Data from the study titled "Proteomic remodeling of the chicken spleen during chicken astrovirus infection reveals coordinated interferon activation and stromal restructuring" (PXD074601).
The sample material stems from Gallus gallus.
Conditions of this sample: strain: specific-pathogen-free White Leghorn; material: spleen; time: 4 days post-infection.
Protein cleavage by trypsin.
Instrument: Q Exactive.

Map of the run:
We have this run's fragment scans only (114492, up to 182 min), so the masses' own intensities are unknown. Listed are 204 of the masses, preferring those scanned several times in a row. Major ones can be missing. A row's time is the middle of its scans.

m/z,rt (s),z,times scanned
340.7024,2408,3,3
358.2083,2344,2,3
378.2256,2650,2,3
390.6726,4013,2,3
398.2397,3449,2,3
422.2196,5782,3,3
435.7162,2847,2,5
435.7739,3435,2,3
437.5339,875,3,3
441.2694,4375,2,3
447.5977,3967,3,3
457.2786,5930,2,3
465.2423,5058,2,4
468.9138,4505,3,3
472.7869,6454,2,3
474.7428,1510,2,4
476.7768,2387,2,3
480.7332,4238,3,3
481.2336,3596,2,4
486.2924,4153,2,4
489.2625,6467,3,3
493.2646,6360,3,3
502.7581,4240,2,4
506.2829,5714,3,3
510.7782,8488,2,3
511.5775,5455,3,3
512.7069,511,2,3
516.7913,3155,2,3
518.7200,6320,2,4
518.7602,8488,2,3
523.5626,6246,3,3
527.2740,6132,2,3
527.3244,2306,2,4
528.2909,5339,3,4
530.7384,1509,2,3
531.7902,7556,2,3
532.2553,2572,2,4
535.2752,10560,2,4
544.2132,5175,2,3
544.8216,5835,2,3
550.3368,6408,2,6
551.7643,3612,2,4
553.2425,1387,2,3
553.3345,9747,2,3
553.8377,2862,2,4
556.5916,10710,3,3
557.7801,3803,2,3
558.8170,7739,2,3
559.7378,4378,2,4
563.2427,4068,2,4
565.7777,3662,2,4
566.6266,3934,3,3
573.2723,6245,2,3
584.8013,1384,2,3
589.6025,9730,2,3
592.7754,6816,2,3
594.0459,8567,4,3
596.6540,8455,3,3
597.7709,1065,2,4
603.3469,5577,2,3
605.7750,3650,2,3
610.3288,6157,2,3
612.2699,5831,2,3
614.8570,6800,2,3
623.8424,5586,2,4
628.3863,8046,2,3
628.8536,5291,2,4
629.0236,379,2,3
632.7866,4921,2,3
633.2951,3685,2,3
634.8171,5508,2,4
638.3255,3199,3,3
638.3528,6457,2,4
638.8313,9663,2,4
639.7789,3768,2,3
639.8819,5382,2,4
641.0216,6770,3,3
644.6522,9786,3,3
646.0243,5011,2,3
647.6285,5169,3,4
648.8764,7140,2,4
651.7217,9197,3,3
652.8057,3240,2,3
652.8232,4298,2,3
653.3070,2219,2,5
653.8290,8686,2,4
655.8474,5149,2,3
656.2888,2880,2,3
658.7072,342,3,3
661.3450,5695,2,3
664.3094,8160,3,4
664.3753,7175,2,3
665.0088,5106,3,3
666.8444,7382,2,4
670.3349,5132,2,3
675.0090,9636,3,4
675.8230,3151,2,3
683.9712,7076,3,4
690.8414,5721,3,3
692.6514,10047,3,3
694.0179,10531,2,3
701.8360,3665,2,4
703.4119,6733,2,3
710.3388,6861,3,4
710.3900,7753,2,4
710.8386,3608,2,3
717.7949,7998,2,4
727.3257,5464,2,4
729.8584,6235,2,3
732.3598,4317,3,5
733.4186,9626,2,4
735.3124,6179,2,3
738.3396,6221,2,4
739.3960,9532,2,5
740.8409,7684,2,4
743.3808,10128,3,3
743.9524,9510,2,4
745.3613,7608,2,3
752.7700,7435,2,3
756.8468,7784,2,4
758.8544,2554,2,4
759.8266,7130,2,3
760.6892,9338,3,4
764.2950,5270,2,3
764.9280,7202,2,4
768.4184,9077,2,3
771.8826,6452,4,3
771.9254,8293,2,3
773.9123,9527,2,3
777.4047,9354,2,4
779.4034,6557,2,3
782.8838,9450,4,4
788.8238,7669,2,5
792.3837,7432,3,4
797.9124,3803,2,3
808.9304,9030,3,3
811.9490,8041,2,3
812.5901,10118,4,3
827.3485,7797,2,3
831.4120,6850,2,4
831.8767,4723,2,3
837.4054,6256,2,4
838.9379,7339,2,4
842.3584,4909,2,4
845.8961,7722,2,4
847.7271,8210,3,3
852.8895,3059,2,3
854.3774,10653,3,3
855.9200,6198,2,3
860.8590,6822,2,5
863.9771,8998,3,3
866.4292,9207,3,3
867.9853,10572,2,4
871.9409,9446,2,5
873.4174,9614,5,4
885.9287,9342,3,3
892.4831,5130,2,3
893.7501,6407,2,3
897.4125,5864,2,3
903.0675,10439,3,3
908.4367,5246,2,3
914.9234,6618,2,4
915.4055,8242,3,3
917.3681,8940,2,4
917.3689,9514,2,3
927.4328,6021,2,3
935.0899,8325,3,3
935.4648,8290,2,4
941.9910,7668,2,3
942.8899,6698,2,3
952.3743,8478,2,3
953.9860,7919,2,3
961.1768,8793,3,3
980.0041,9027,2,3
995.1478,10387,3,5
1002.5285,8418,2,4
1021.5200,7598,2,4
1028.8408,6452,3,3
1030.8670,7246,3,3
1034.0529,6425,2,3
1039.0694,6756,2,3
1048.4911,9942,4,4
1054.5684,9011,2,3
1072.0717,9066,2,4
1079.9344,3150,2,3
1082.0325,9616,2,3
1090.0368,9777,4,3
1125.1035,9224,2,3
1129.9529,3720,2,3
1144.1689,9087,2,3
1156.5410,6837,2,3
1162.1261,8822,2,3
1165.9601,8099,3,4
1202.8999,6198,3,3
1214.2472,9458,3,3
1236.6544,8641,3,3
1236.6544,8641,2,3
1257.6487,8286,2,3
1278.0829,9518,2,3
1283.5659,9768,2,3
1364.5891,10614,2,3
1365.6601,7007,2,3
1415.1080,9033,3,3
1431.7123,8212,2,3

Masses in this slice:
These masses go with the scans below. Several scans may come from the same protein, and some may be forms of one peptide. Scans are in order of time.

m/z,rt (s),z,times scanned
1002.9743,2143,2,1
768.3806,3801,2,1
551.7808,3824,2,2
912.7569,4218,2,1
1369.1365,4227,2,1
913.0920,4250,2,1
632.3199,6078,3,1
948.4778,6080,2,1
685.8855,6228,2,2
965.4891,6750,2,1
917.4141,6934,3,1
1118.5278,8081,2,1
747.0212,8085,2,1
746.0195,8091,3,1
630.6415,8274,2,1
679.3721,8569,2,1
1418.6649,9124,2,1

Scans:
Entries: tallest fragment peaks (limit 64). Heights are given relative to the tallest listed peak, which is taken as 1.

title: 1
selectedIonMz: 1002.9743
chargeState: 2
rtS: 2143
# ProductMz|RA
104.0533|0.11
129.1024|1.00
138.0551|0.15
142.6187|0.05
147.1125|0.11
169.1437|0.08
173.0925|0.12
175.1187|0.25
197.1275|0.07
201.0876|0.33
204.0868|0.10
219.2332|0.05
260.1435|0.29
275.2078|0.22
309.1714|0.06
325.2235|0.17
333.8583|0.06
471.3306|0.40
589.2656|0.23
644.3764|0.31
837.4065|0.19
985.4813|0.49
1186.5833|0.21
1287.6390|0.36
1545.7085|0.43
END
Annotation: 104.0533 imm M | 129.1024 y1-H2O | 147.1125 y1 | 173.0925 a2 | 197.1275 PV internal | 201.0876 b2 | 260.1435 MK internal | 275.2078 y2 | 325.2235 PVK internal | 471.3306 y4 | 589.2656 b5 | 837.4065 y14(2+) | 1186.5833 y10 | 1287.6390 y11 | 1545.7085 y13
Interpretation: AEMKEETNVEEDEPVKK
Confidence in the match: 99%
From: Nucleolar protein 58 (NOP58, A0A8V1A6A3)

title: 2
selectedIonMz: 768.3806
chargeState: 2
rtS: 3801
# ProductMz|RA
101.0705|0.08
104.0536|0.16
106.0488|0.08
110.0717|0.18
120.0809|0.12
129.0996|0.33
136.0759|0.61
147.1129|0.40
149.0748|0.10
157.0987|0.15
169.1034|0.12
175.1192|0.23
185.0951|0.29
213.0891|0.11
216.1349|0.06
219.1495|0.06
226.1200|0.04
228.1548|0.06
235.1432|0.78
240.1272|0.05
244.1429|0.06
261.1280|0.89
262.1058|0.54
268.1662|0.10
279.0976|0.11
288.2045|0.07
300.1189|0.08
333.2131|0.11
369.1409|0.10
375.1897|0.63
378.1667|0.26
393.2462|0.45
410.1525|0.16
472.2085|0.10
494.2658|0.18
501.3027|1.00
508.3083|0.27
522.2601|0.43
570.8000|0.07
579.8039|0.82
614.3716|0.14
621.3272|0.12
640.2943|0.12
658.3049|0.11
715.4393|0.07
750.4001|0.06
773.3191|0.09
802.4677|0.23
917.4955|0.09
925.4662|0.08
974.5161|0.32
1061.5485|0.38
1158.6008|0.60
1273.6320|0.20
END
Annotation: 136.0759 imm Y | 147.1129 y1 | 213.0891 DP internal | 216.1349 y2-H2O | 235.1432 a2 | 268.1662 PAV internal | 279.0976 YD internal | 300.1189 DPS internal | 333.2131 y3 | 378.1667 b3 | 501.3027 y5 | 570.8000 y12-H2O(2+) | 579.8039 y12(2+) | 715.4393 y7 | 802.4677 y8 | 917.4955 y9 | 974.5161 y10 | 1061.5485 y11 | 1158.6008 y12 | 1273.6320 y13
Interpretation: VYDPSGDSTLPAVSK
Confidence in the match: 99%
From: Nucleolar protein 58 (NOP58, A0A8V1A6A3)

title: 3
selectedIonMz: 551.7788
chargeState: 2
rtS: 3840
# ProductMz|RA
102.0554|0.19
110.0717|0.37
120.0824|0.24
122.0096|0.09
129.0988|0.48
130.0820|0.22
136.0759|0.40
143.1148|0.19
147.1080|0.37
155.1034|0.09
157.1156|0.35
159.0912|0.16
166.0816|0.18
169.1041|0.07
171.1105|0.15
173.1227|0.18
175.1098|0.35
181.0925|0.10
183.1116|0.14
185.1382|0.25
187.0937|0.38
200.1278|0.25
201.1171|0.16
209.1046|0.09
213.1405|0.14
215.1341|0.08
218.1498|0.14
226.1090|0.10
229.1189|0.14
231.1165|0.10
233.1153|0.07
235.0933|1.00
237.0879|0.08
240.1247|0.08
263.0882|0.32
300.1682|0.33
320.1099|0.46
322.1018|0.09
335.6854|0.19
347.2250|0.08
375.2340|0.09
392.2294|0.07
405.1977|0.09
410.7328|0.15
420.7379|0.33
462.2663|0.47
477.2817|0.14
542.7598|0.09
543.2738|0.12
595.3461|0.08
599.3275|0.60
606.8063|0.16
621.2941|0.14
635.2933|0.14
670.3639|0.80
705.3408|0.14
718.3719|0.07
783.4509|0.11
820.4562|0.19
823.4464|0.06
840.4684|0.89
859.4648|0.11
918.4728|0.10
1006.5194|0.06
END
Annotation: 110.0717 imm H | 122.0096 a1 | 209.1046 AH internal | 235.0933 a2 | 263.0882 b2 | 300.1682 y5(2+) | 320.1099 b3 | 335.6854 y6(2+) | 375.2340 y3 | 392.2294 y7(2+) | 420.7379 y8(2+) | 462.2663 y4 | 477.2817 y9(2+) | 599.3275 y5 | 670.3639 y6 | 783.4509 y7 | 823.4464 y8-NH3 | 840.4684 y8
Interpretation: C[Methylthio]LGLAHSLSR
Confidence in the match: 99%
From: Nucleolar protein 58 (NOP58, A0A8V1A6A3)

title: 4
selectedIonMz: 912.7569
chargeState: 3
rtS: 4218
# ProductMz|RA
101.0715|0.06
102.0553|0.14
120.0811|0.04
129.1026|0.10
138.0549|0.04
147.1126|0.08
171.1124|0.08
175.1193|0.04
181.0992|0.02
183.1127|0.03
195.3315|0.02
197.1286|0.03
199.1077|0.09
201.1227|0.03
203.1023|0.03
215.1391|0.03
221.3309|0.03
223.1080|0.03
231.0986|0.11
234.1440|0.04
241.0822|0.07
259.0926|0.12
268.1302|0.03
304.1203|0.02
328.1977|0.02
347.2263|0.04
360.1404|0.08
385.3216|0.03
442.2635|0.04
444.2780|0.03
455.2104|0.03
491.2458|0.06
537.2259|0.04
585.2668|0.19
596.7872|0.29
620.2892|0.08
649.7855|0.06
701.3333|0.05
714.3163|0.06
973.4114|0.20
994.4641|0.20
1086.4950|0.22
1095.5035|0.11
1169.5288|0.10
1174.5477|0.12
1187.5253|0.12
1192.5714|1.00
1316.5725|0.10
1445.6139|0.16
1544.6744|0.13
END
Annotation: 101.0715 imm Q | 102.0553 imm E | 120.0811 b2-H2O(2+) | 129.1026 y1-H2O | 147.1126 y1 | 171.1124 PT-CO internal | 183.1127 TV-H2O internal | 197.1286 VP internal | 199.1077 PT internal | 201.1227 TV internal | 203.1023 TE-CO internal | 215.1391 LT internal | 231.0986 TE internal | 241.0822 EE-H2O internal | 259.0926 EE internal | 328.1977 b3 | 360.1404 TEE internal | 455.2104 EEVP internal | 491.2458 y4 | 585.2668 b10-H2O(2+) | 596.7872 y11(2+) | 620.2892 y5 | 649.7855 b11-H2O(2+) | 701.3333 y6-H2O | 714.3163 b12-H2O(2+) | 973.4114 b8 | 994.4641 y9 | 1086.4950 b9 | 1095.5035 y10 | 1169.5288 b10-H2O | 1174.5477 y11-H2O | 1187.5253 b10 | 1192.5714 y11 | 1316.5725 b11 | 1445.6139 b12 | 1544.6744 b13
Interpretation: KQAEEEEELTEEVPTSSTVENTEK
Confidence in the match: 99%
From: Nucleolar protein 58 (NOP58, A0A8V1A6A3)

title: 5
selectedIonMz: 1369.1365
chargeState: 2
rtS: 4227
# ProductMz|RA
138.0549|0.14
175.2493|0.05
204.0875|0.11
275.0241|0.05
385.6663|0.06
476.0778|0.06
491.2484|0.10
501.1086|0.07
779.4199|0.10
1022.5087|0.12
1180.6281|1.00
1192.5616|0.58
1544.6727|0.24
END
Annotation: 491.2484 y4 | 1192.5616 y11 | 1544.6727 b13
Interpretation: KQAEEEEELTEEVPTSSTVENTEK isolated at M+1
Confidence in the match: 60%
From: Nucleolar protein 58 (NOP58, A0A8V1A6A3), if the peptide is right

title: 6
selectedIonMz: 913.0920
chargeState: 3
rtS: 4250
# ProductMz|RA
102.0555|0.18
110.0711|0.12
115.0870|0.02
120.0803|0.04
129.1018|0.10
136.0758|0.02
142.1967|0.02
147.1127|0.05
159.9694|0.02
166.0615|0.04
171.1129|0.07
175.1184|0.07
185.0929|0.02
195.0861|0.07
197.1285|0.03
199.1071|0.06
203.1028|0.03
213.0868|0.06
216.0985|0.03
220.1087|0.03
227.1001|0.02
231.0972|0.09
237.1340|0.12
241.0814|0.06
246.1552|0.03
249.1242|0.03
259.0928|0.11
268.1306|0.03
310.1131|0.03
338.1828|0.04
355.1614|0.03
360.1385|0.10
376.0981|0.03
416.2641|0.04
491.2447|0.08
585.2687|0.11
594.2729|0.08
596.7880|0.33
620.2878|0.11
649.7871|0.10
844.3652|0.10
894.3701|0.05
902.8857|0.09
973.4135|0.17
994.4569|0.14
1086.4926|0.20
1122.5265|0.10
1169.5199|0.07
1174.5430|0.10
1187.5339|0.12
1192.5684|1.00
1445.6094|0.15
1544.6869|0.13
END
Annotation: 102.0555 imm E | 120.0803 b2-H2O(2+) | 129.1018 y1-H2O | 147.1127 y1 | 171.1129 PT-CO internal | 197.1285 VP internal | 199.1071 PT internal | 203.1028 TE-CO internal | 213.0868 TE-H2O internal | 216.0985 NT internal | 231.0972 TE internal | 241.0814 EE-H2O internal | 259.0928 EE internal | 360.1385 TEE internal | 491.2447 y4 | 585.2687 b10-H2O(2+) | 594.2729 b10(2+) | 596.7880 y11(2+) | 620.2878 y5 | 649.7871 b11-H2O(2+) | 844.3652 b7 | 973.4135 b8 | 994.4569 y9 | 1086.4926 b9 | 1169.5199 b10-H2O | 1174.5430 y11-H2O | 1187.5339 b10 | 1192.5684 y11 | 1445.6094 b12 | 1544.6869 b13
Interpretation: KQAEEEEELTEEVPTSSTVENTEK isolated at M+1
Confidence in the match: 90%
From: Nucleolar protein 58 (NOP58, A0A8V1A6A3)

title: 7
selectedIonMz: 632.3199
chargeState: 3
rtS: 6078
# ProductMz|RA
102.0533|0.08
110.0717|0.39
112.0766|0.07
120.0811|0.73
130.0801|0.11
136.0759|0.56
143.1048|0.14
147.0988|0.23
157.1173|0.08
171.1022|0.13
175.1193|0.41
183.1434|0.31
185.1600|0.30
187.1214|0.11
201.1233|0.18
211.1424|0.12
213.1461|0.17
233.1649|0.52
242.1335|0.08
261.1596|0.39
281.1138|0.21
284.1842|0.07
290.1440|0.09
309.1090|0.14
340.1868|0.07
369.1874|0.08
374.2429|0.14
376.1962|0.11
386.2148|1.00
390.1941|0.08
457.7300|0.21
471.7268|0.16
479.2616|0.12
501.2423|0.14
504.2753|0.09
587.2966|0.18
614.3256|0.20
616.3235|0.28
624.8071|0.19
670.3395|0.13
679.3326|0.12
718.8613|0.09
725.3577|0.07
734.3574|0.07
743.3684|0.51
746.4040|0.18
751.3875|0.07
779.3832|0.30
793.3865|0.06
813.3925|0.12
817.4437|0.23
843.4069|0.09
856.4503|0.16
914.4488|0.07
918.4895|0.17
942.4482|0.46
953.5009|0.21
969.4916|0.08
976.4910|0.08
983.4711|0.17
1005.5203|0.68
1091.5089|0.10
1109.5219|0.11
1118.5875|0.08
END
Annotation: 110.0717 imm H | 136.0759 imm Y | 175.1193 y1 | 201.1233 a2 | 211.1424 PI internal | 340.1868 PIE internal | 369.1874 y3-NH3 | 386.2148 y3 | 390.1941 b6(2+) | 471.7268 b7(2+) | 479.2616 b4 | 501.2423 y4 | 614.3256 y5 | 616.3235 b5 | 725.3577 y6-H2O | 743.3684 y6 | 751.3875 a6 | 779.3832 b6 | 856.4503 y7 | 914.4488 a7 | 942.4482 b7 | 953.5009 y8
Interpretation: DLLHHYYPIEIDPNR
Confidence in the match: 99%
From: 7-methylguanosine phosphate-specific 5'-nucleotidase (NT5C3B, Q5ZKF6)

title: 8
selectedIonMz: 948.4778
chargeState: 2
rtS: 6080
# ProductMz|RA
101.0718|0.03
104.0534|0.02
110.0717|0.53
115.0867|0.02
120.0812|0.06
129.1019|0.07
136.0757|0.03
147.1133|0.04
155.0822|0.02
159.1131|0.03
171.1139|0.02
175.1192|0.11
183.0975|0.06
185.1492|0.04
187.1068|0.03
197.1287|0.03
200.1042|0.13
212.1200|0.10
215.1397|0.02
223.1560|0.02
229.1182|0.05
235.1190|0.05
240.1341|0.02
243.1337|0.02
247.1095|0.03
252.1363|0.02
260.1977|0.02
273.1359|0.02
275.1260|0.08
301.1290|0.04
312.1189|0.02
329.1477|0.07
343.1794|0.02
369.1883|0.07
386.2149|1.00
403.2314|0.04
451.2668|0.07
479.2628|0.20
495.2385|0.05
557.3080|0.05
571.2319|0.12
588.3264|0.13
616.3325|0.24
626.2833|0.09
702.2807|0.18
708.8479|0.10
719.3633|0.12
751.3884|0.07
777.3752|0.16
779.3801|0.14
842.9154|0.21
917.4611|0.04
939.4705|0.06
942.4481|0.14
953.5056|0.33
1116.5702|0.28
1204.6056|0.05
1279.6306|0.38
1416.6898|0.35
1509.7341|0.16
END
Annotation: 110.0717 imm H | 136.0757 imm Y | 175.1192 y1 | 215.1397 IE-CO internal | 229.1182 b2 | 243.1337 IE internal | 273.1359 HY-CO internal | 275.1260 HH internal | 301.1290 HY internal | 369.1883 y3-NH3 | 386.2149 y3 | 451.2668 a4 | 479.2628 b4 | 708.8479 y11(2+) | 751.3884 a6 | 777.3752 y12(2+) | 779.3801 b6 | 939.4705 p-NH3(2+) | 942.4481 b7 | 953.5056 y8 | 1116.5702 y9 | 1279.6306 y10 | 1416.6898 y11 | 1509.7341 b12
Interpretation: DLLHHYYPIEIDPNR isolated at M+1
Confidence in the match: 99%
From: 7-methylguanosine phosphate-specific 5'-nucleotidase (NT5C3B, Q5ZKF6)

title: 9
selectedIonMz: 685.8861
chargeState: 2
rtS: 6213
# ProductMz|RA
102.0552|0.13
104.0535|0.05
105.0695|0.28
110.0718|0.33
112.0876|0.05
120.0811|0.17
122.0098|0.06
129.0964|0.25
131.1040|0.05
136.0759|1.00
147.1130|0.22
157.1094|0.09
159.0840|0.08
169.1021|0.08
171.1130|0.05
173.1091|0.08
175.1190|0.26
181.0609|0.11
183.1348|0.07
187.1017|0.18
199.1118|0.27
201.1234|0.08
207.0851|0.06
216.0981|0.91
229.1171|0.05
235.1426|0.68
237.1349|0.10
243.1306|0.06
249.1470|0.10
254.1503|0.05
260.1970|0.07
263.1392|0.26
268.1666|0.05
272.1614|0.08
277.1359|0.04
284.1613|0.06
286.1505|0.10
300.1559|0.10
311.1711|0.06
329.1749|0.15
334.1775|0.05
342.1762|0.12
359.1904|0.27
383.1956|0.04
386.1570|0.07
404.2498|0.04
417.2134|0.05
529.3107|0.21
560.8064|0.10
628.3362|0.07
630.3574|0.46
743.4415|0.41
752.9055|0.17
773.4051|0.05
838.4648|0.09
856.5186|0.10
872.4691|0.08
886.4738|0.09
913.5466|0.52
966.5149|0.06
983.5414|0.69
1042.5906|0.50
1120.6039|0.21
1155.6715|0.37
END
Annotation: 102.0552 imm E | 112.0876 imm R-NH3 | 157.1094 y1-H2O | 175.1190 y1 | 216.0981 b2 | 254.1503 ITG-H2O internal | 268.1666 GLP internal | 272.1614 ITG internal | 300.1559 IEG internal | 311.1711 b3-H2O | 342.1762 y3-NH3 | 529.3107 y5 | 628.3362 b6 | 630.3574 y6 | 743.4415 y7 | 856.5186 y8 | 913.5466 y9 | 1042.5906 y10 | 1155.6715 y11
Interpretation: SQIEGLITGLPSR
Confidence in the match: 99%
From: Nucleolar protein 58 (NOP58, A0A8V1A6A3)

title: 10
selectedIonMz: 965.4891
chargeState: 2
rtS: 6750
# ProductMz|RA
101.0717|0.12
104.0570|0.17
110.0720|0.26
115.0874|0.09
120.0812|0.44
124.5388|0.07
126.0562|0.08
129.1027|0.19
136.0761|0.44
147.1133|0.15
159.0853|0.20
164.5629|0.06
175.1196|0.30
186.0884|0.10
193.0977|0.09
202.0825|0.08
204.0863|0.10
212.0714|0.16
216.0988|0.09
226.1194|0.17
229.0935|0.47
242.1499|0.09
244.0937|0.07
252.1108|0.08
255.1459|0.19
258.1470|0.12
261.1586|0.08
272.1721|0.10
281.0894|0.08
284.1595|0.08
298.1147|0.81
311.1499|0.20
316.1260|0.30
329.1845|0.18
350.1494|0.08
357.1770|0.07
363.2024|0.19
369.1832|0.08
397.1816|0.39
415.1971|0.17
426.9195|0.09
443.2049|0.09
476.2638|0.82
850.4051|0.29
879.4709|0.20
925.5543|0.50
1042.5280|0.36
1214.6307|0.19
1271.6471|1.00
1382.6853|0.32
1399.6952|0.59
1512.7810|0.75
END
Annotation: 101.0717 imm Q | 120.0812 imm F | 136.0761 imm Y | 175.1196 y1 | 186.0884 QG internal | 202.0825 NS internal | 229.0935 b2 | 242.1499 LQ internal | 298.1147 b3-H2O | 316.1260 b3 | 329.1845 QLS internal | 363.2024 y3 | 397.1816 b4-H2O | 415.1971 b4 | 879.4709 y7 | 1042.5280 y8 | 1214.6307 y10 | 1271.6471 y11 | 1382.6853 y12-NH3 | 1399.6952 y12 | 1512.7810 y13
Interpretation: NNSVLQGTAYFQQLSTR isolated at M+3
Confidence in the match: 99%
From: 7-methylguanosine phosphate-specific 5'-nucleotidase (NT5C3B, Q5ZKF6)

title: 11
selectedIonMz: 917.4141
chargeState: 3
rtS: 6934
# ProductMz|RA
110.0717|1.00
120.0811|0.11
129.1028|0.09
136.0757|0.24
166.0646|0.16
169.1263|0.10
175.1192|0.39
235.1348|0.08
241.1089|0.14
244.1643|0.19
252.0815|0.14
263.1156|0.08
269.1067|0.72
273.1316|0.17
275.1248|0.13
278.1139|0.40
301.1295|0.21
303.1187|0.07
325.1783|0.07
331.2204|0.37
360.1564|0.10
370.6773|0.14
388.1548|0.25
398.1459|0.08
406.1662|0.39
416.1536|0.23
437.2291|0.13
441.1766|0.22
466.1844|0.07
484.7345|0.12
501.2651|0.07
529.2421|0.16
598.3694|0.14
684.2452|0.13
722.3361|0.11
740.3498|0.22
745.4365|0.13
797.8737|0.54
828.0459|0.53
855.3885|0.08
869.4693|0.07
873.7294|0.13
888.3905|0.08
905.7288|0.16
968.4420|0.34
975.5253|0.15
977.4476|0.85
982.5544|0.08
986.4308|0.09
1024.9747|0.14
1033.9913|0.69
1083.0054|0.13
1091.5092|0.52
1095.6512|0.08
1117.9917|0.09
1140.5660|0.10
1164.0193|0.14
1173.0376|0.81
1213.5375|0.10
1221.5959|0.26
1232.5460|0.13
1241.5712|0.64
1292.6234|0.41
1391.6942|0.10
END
Annotation: none made
Interpretation: unassigned

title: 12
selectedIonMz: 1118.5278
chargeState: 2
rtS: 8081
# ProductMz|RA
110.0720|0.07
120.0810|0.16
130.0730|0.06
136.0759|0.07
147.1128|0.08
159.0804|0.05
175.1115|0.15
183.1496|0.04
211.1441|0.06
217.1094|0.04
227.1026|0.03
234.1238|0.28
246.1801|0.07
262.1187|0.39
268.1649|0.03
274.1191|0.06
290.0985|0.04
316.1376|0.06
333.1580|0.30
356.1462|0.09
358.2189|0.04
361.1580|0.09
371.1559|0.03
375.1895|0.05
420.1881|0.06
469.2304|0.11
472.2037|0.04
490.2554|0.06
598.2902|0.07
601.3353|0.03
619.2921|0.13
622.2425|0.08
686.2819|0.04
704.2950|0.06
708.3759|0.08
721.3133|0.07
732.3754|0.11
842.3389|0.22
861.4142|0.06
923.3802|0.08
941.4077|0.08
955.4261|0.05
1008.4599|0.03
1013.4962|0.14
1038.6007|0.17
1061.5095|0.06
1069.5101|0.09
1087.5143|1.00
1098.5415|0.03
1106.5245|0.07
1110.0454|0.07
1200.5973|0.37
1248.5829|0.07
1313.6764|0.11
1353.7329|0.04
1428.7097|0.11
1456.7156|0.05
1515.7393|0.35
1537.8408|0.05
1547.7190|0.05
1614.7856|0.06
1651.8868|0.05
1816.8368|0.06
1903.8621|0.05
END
Annotation: 120.0810 imm F | 147.1128 y1 | 183.1496 LP-CO internal | 211.1441 LP internal | 227.1026 PE internal | 234.1238 a2 | 246.1801 y2 | 262.1187 b2 | 290.0985 SSD internal | 333.1580 b3 | 356.1462 PEE internal | 420.1881 b4 | 469.2304 LPEE internal | 490.2554 y4 | 619.2921 y5 | 622.2425 b6 | 704.2950 b7-NH3 | 721.3133 b7 | 732.3754 y6 | 861.4142 y7 | 923.3802 b9 | 1061.5095 y19(2+) | 1069.5101 y9-H2O | 1087.5143 y9 | 1200.5973 y10 | 1313.6764 y11 | 1428.7097 y12 | 1515.7393 y13 | 1614.7856 y14 | 1816.8368 y16
Interpretation: NFASSDVSDILPEEIEEDVK
Confidence in the match: 99%
From: Nucleolar protein 58 (NOP58, A0A8V1A6A3)

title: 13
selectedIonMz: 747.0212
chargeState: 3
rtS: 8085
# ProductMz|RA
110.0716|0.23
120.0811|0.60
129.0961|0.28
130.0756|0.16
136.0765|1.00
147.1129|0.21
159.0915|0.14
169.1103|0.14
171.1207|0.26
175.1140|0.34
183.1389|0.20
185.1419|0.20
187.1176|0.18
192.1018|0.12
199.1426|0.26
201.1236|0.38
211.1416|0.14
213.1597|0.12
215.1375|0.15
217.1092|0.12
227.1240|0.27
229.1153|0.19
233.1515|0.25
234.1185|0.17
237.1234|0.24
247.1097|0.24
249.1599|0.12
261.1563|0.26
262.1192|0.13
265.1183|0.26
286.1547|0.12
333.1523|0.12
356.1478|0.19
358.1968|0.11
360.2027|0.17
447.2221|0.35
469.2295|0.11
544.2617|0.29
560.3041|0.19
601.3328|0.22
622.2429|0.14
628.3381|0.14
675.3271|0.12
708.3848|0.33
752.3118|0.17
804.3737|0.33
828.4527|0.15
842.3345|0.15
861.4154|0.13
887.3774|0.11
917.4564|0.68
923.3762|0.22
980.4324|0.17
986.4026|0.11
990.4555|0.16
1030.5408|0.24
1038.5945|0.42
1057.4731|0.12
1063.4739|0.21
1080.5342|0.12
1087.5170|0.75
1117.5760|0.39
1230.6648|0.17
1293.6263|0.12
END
Annotation: 120.0811 imm F | 147.1129 y1 | 262.1192 b2 | 333.1523 b3 | 544.2617 y9(2+) | 622.2429 b6 | 861.4154 y7 | 923.3762 b9 | 990.4555 y8 | 1087.5170 y9
Interpretation: NFASSDVSDILPEEIEEDVK isolated at M+3
Confidence in the match: 90%
From: Nucleolar protein 58 (NOP58, A0A8V1A6A3)

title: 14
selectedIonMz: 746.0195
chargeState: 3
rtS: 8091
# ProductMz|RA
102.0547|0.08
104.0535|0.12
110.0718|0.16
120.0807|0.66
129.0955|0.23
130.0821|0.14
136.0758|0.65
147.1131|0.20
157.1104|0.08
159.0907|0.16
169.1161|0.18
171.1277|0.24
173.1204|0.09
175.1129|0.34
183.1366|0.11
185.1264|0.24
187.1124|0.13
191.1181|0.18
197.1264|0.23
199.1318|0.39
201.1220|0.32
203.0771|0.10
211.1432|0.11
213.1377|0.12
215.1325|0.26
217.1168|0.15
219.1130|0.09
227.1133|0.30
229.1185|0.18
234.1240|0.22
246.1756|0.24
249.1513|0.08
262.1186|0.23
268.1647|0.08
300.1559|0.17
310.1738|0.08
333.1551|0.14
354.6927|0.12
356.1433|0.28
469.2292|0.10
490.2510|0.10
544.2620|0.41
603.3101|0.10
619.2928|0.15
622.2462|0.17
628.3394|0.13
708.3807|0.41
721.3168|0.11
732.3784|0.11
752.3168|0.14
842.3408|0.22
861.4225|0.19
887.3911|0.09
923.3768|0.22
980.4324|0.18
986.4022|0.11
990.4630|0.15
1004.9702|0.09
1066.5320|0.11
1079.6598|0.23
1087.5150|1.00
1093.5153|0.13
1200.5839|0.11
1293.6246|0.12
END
Same neutral mass as scan 12, in a different charge state and at about the same time. The peaks in common include scan 12's b7, b9, y1, y4, y5, y6, y7 and y9.
Annotation: 102.0547 imm E | 120.0807 imm F | 147.1131 y1 | 234.1240 a2 | 262.1186 b2 | 333.1551 b3 | 356.1433 PEE internal | 469.2292 LPEE internal | 490.2510 y4 | 544.2620 y9(2+) | 619.2928 y5 | 622.2462 b6 | 721.3168 b7 | 732.3784 y6 | 861.4225 y7 | 923.3768 b9 | 990.4630 y8 | 1087.5150 y9
Interpretation: NFASSDVSDILPEEIEEDVK
Confidence in the match: 99%
From: Nucleolar protein 58 (NOP58, A0A8V1A6A3)

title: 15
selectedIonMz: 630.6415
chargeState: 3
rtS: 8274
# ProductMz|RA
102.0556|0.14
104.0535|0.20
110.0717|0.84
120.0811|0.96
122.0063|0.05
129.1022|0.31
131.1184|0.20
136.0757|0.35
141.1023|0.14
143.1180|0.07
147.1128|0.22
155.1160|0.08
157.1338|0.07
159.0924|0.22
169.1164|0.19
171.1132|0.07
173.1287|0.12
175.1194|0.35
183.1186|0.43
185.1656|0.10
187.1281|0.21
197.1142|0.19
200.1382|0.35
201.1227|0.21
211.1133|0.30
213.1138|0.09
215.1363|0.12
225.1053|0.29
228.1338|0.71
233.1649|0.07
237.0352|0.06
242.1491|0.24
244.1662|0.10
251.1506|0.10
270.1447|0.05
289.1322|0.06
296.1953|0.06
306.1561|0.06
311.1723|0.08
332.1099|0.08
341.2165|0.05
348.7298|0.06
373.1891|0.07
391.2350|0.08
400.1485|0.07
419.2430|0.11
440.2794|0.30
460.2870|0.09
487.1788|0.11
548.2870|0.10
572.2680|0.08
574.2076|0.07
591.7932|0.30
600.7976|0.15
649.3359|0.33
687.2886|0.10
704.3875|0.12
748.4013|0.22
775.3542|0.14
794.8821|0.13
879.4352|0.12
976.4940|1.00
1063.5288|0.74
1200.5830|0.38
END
Annotation: 102.0556 imm E | 104.0535 imm M | 110.0717 imm H | 173.1287 LS-CO internal | 175.1194 y1 | 200.1382 a2 | 201.1227 LS internal | 228.1338 b2 | 237.0352 SC[Methylthio] internal | 251.1506 IH internal | 289.1322 y2-NH3 | 306.1561 y2 | 341.2165 b3 | 400.1485 C[Methylthio]IH internal | 419.2430 y3 | 487.1788 SC[Methylthio]IH internal | 548.2870 y4 | 591.7932 y10-H2O(2+) | 600.7976 y10(2+) | 649.3359 y5 | 748.4013 y6 | 775.3542 y13(2+) | 879.4352 y7 | 976.4940 y8 | 1063.5288 y9 | 1200.5830 y10
Interpretation: LNLSC[Methylthio]IHSPMVTELMR
Confidence in the match: 99%
From: Nucleolar protein 58 (NOP58, A0A8V1A6A3)

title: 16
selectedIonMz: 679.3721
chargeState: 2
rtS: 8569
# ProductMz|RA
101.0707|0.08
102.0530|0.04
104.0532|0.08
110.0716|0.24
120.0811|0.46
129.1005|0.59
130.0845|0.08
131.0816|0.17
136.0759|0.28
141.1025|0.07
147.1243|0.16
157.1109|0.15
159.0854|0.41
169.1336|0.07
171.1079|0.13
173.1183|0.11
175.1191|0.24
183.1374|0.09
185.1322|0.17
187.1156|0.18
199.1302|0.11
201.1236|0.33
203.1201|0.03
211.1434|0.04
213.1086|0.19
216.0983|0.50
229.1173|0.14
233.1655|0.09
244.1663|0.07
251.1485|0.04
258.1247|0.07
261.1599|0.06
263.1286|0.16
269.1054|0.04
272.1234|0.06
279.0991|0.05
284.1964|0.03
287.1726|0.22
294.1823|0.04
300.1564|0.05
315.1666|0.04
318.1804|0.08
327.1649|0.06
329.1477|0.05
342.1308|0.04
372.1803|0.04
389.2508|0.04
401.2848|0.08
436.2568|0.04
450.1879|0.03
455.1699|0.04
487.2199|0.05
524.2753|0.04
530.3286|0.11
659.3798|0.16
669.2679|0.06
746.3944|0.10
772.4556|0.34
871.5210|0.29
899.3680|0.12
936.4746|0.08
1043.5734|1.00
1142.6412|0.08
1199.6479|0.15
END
Annotation: 131.0816 a2 | 175.1191 y1 | 216.0983 b3 | 272.1234 VGD internal | 287.1726 a4 | 315.1666 b4 | 329.1477 GVGD internal | 401.2848 y3 | 487.2199 b6 | 530.3286 y4 | 659.3798 y5 | 772.4556 y6 | 871.5210 y7 | 1043.5734 y9 | 1142.6412 y10 | 1199.6479 y11
Interpretation: SAGVGDVLEEIIR
Confidence in the match: 99%
From: 7-methylguanosine phosphate-specific 5'-nucleotidase (NT5C3B, Q5ZKF6)

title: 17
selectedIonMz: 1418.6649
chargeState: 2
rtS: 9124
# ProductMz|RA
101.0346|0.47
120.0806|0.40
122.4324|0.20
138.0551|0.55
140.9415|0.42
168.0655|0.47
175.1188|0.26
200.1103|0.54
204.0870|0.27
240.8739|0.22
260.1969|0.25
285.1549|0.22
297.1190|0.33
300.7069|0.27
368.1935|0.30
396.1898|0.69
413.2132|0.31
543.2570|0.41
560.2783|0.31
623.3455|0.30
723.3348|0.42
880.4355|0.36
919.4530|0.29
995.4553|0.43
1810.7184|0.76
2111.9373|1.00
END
Annotation: 120.0806 imm F | 260.1969 y2 | 285.1549 ANV internal | 297.1190 b3-NH3 | 396.1898 b4-NH3 | 413.2132 b4 | 543.2570 b5-NH3 | 560.2783 b5 | 723.3348 b6 | 880.4355 y8 | 995.4553 y9
Interpretation: QANVFYPNVN[Deamidated]VVSNYMDFDDSGVLK
Confidence in the match: 35%
Close rivals: QANVFYPNVNVVSNYMDFDDSGVLK isolated at M+1 (prob. 25%); QANVFYPN[Deamidated]VNVVSNYMDFDDSGVLK (prob. 15%); QANVFYPNVNVVSN[Deamidated]YMDFDDSGVLK (prob. 10%)
From: 7-methylguanosine phosphate-specific 5'-nucleotidase (NT5C3B, Q5ZKF6)

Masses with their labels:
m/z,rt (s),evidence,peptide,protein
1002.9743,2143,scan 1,AEMKEETNVEEDEPVKK,NOP58
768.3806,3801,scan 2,VYDPSGDSTLPAVSK,NOP58
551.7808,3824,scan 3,C[Methylthio]LGLAHSLSR,NOP58
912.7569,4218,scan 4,KQAEEEEELTEEVPTSSTVENTEK,NOP58
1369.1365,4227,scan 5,KQAEEEEELTEEVPTSSTVENTEK isolated at M+1 (uncertain),"NOP58, if the peptide is right"
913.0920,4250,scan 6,KQAEEEEELTEEVPTSSTVENTEK isolated at M+1,NOP58
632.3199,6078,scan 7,DLLHHYYPIEIDPNR,NT5C3B
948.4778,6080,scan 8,DLLHHYYPIEIDPNR isolated at M+1,NT5C3B
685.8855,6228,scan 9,SQIEGLITGLPSR,NOP58
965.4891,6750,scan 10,NNSVLQGTAYFQQLSTR isolated at M+3,NT5C3B
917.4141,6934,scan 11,not assigned,-
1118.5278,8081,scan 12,NFASSDVSDILPEEIEEDVK,NOP58
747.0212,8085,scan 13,NFASSDVSDILPEEIEEDVK isolated at M+3,NOP58
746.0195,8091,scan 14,NFASSDVSDILPEEIEEDVK,NOP58
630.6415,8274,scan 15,LNLSC[Methylthio]IHSPMVTELMR,NOP58
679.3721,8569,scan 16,SAGVGDVLEEIIR,NT5C3B
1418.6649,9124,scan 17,QANVFYPNVN[Deamidated]VVSNYMDFDDSGVLK (uncertain),NT5C3B

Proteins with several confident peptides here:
- Scans 1, 2, 3, 4, 6, 9, 12, 13, 14 and 15: 7 peptides of Nucleolar protein 58 (NOP58, A0A8V1A6A3). These scans cover residues 108-123, 127-139, 145-154, 222-241, 433-447, 470-486 and 495-518 of its 532 residues. Scan 5 may belong here too.
- Scans 7, 8, 10, 16 and 17: 4 peptides of 7-methylguanosine phosphate-specific 5'-nucleotidase (NT5C3B, Q5ZKF6). These scans cover residues 76-90, 153-190 and 203-219 of its 289 residues.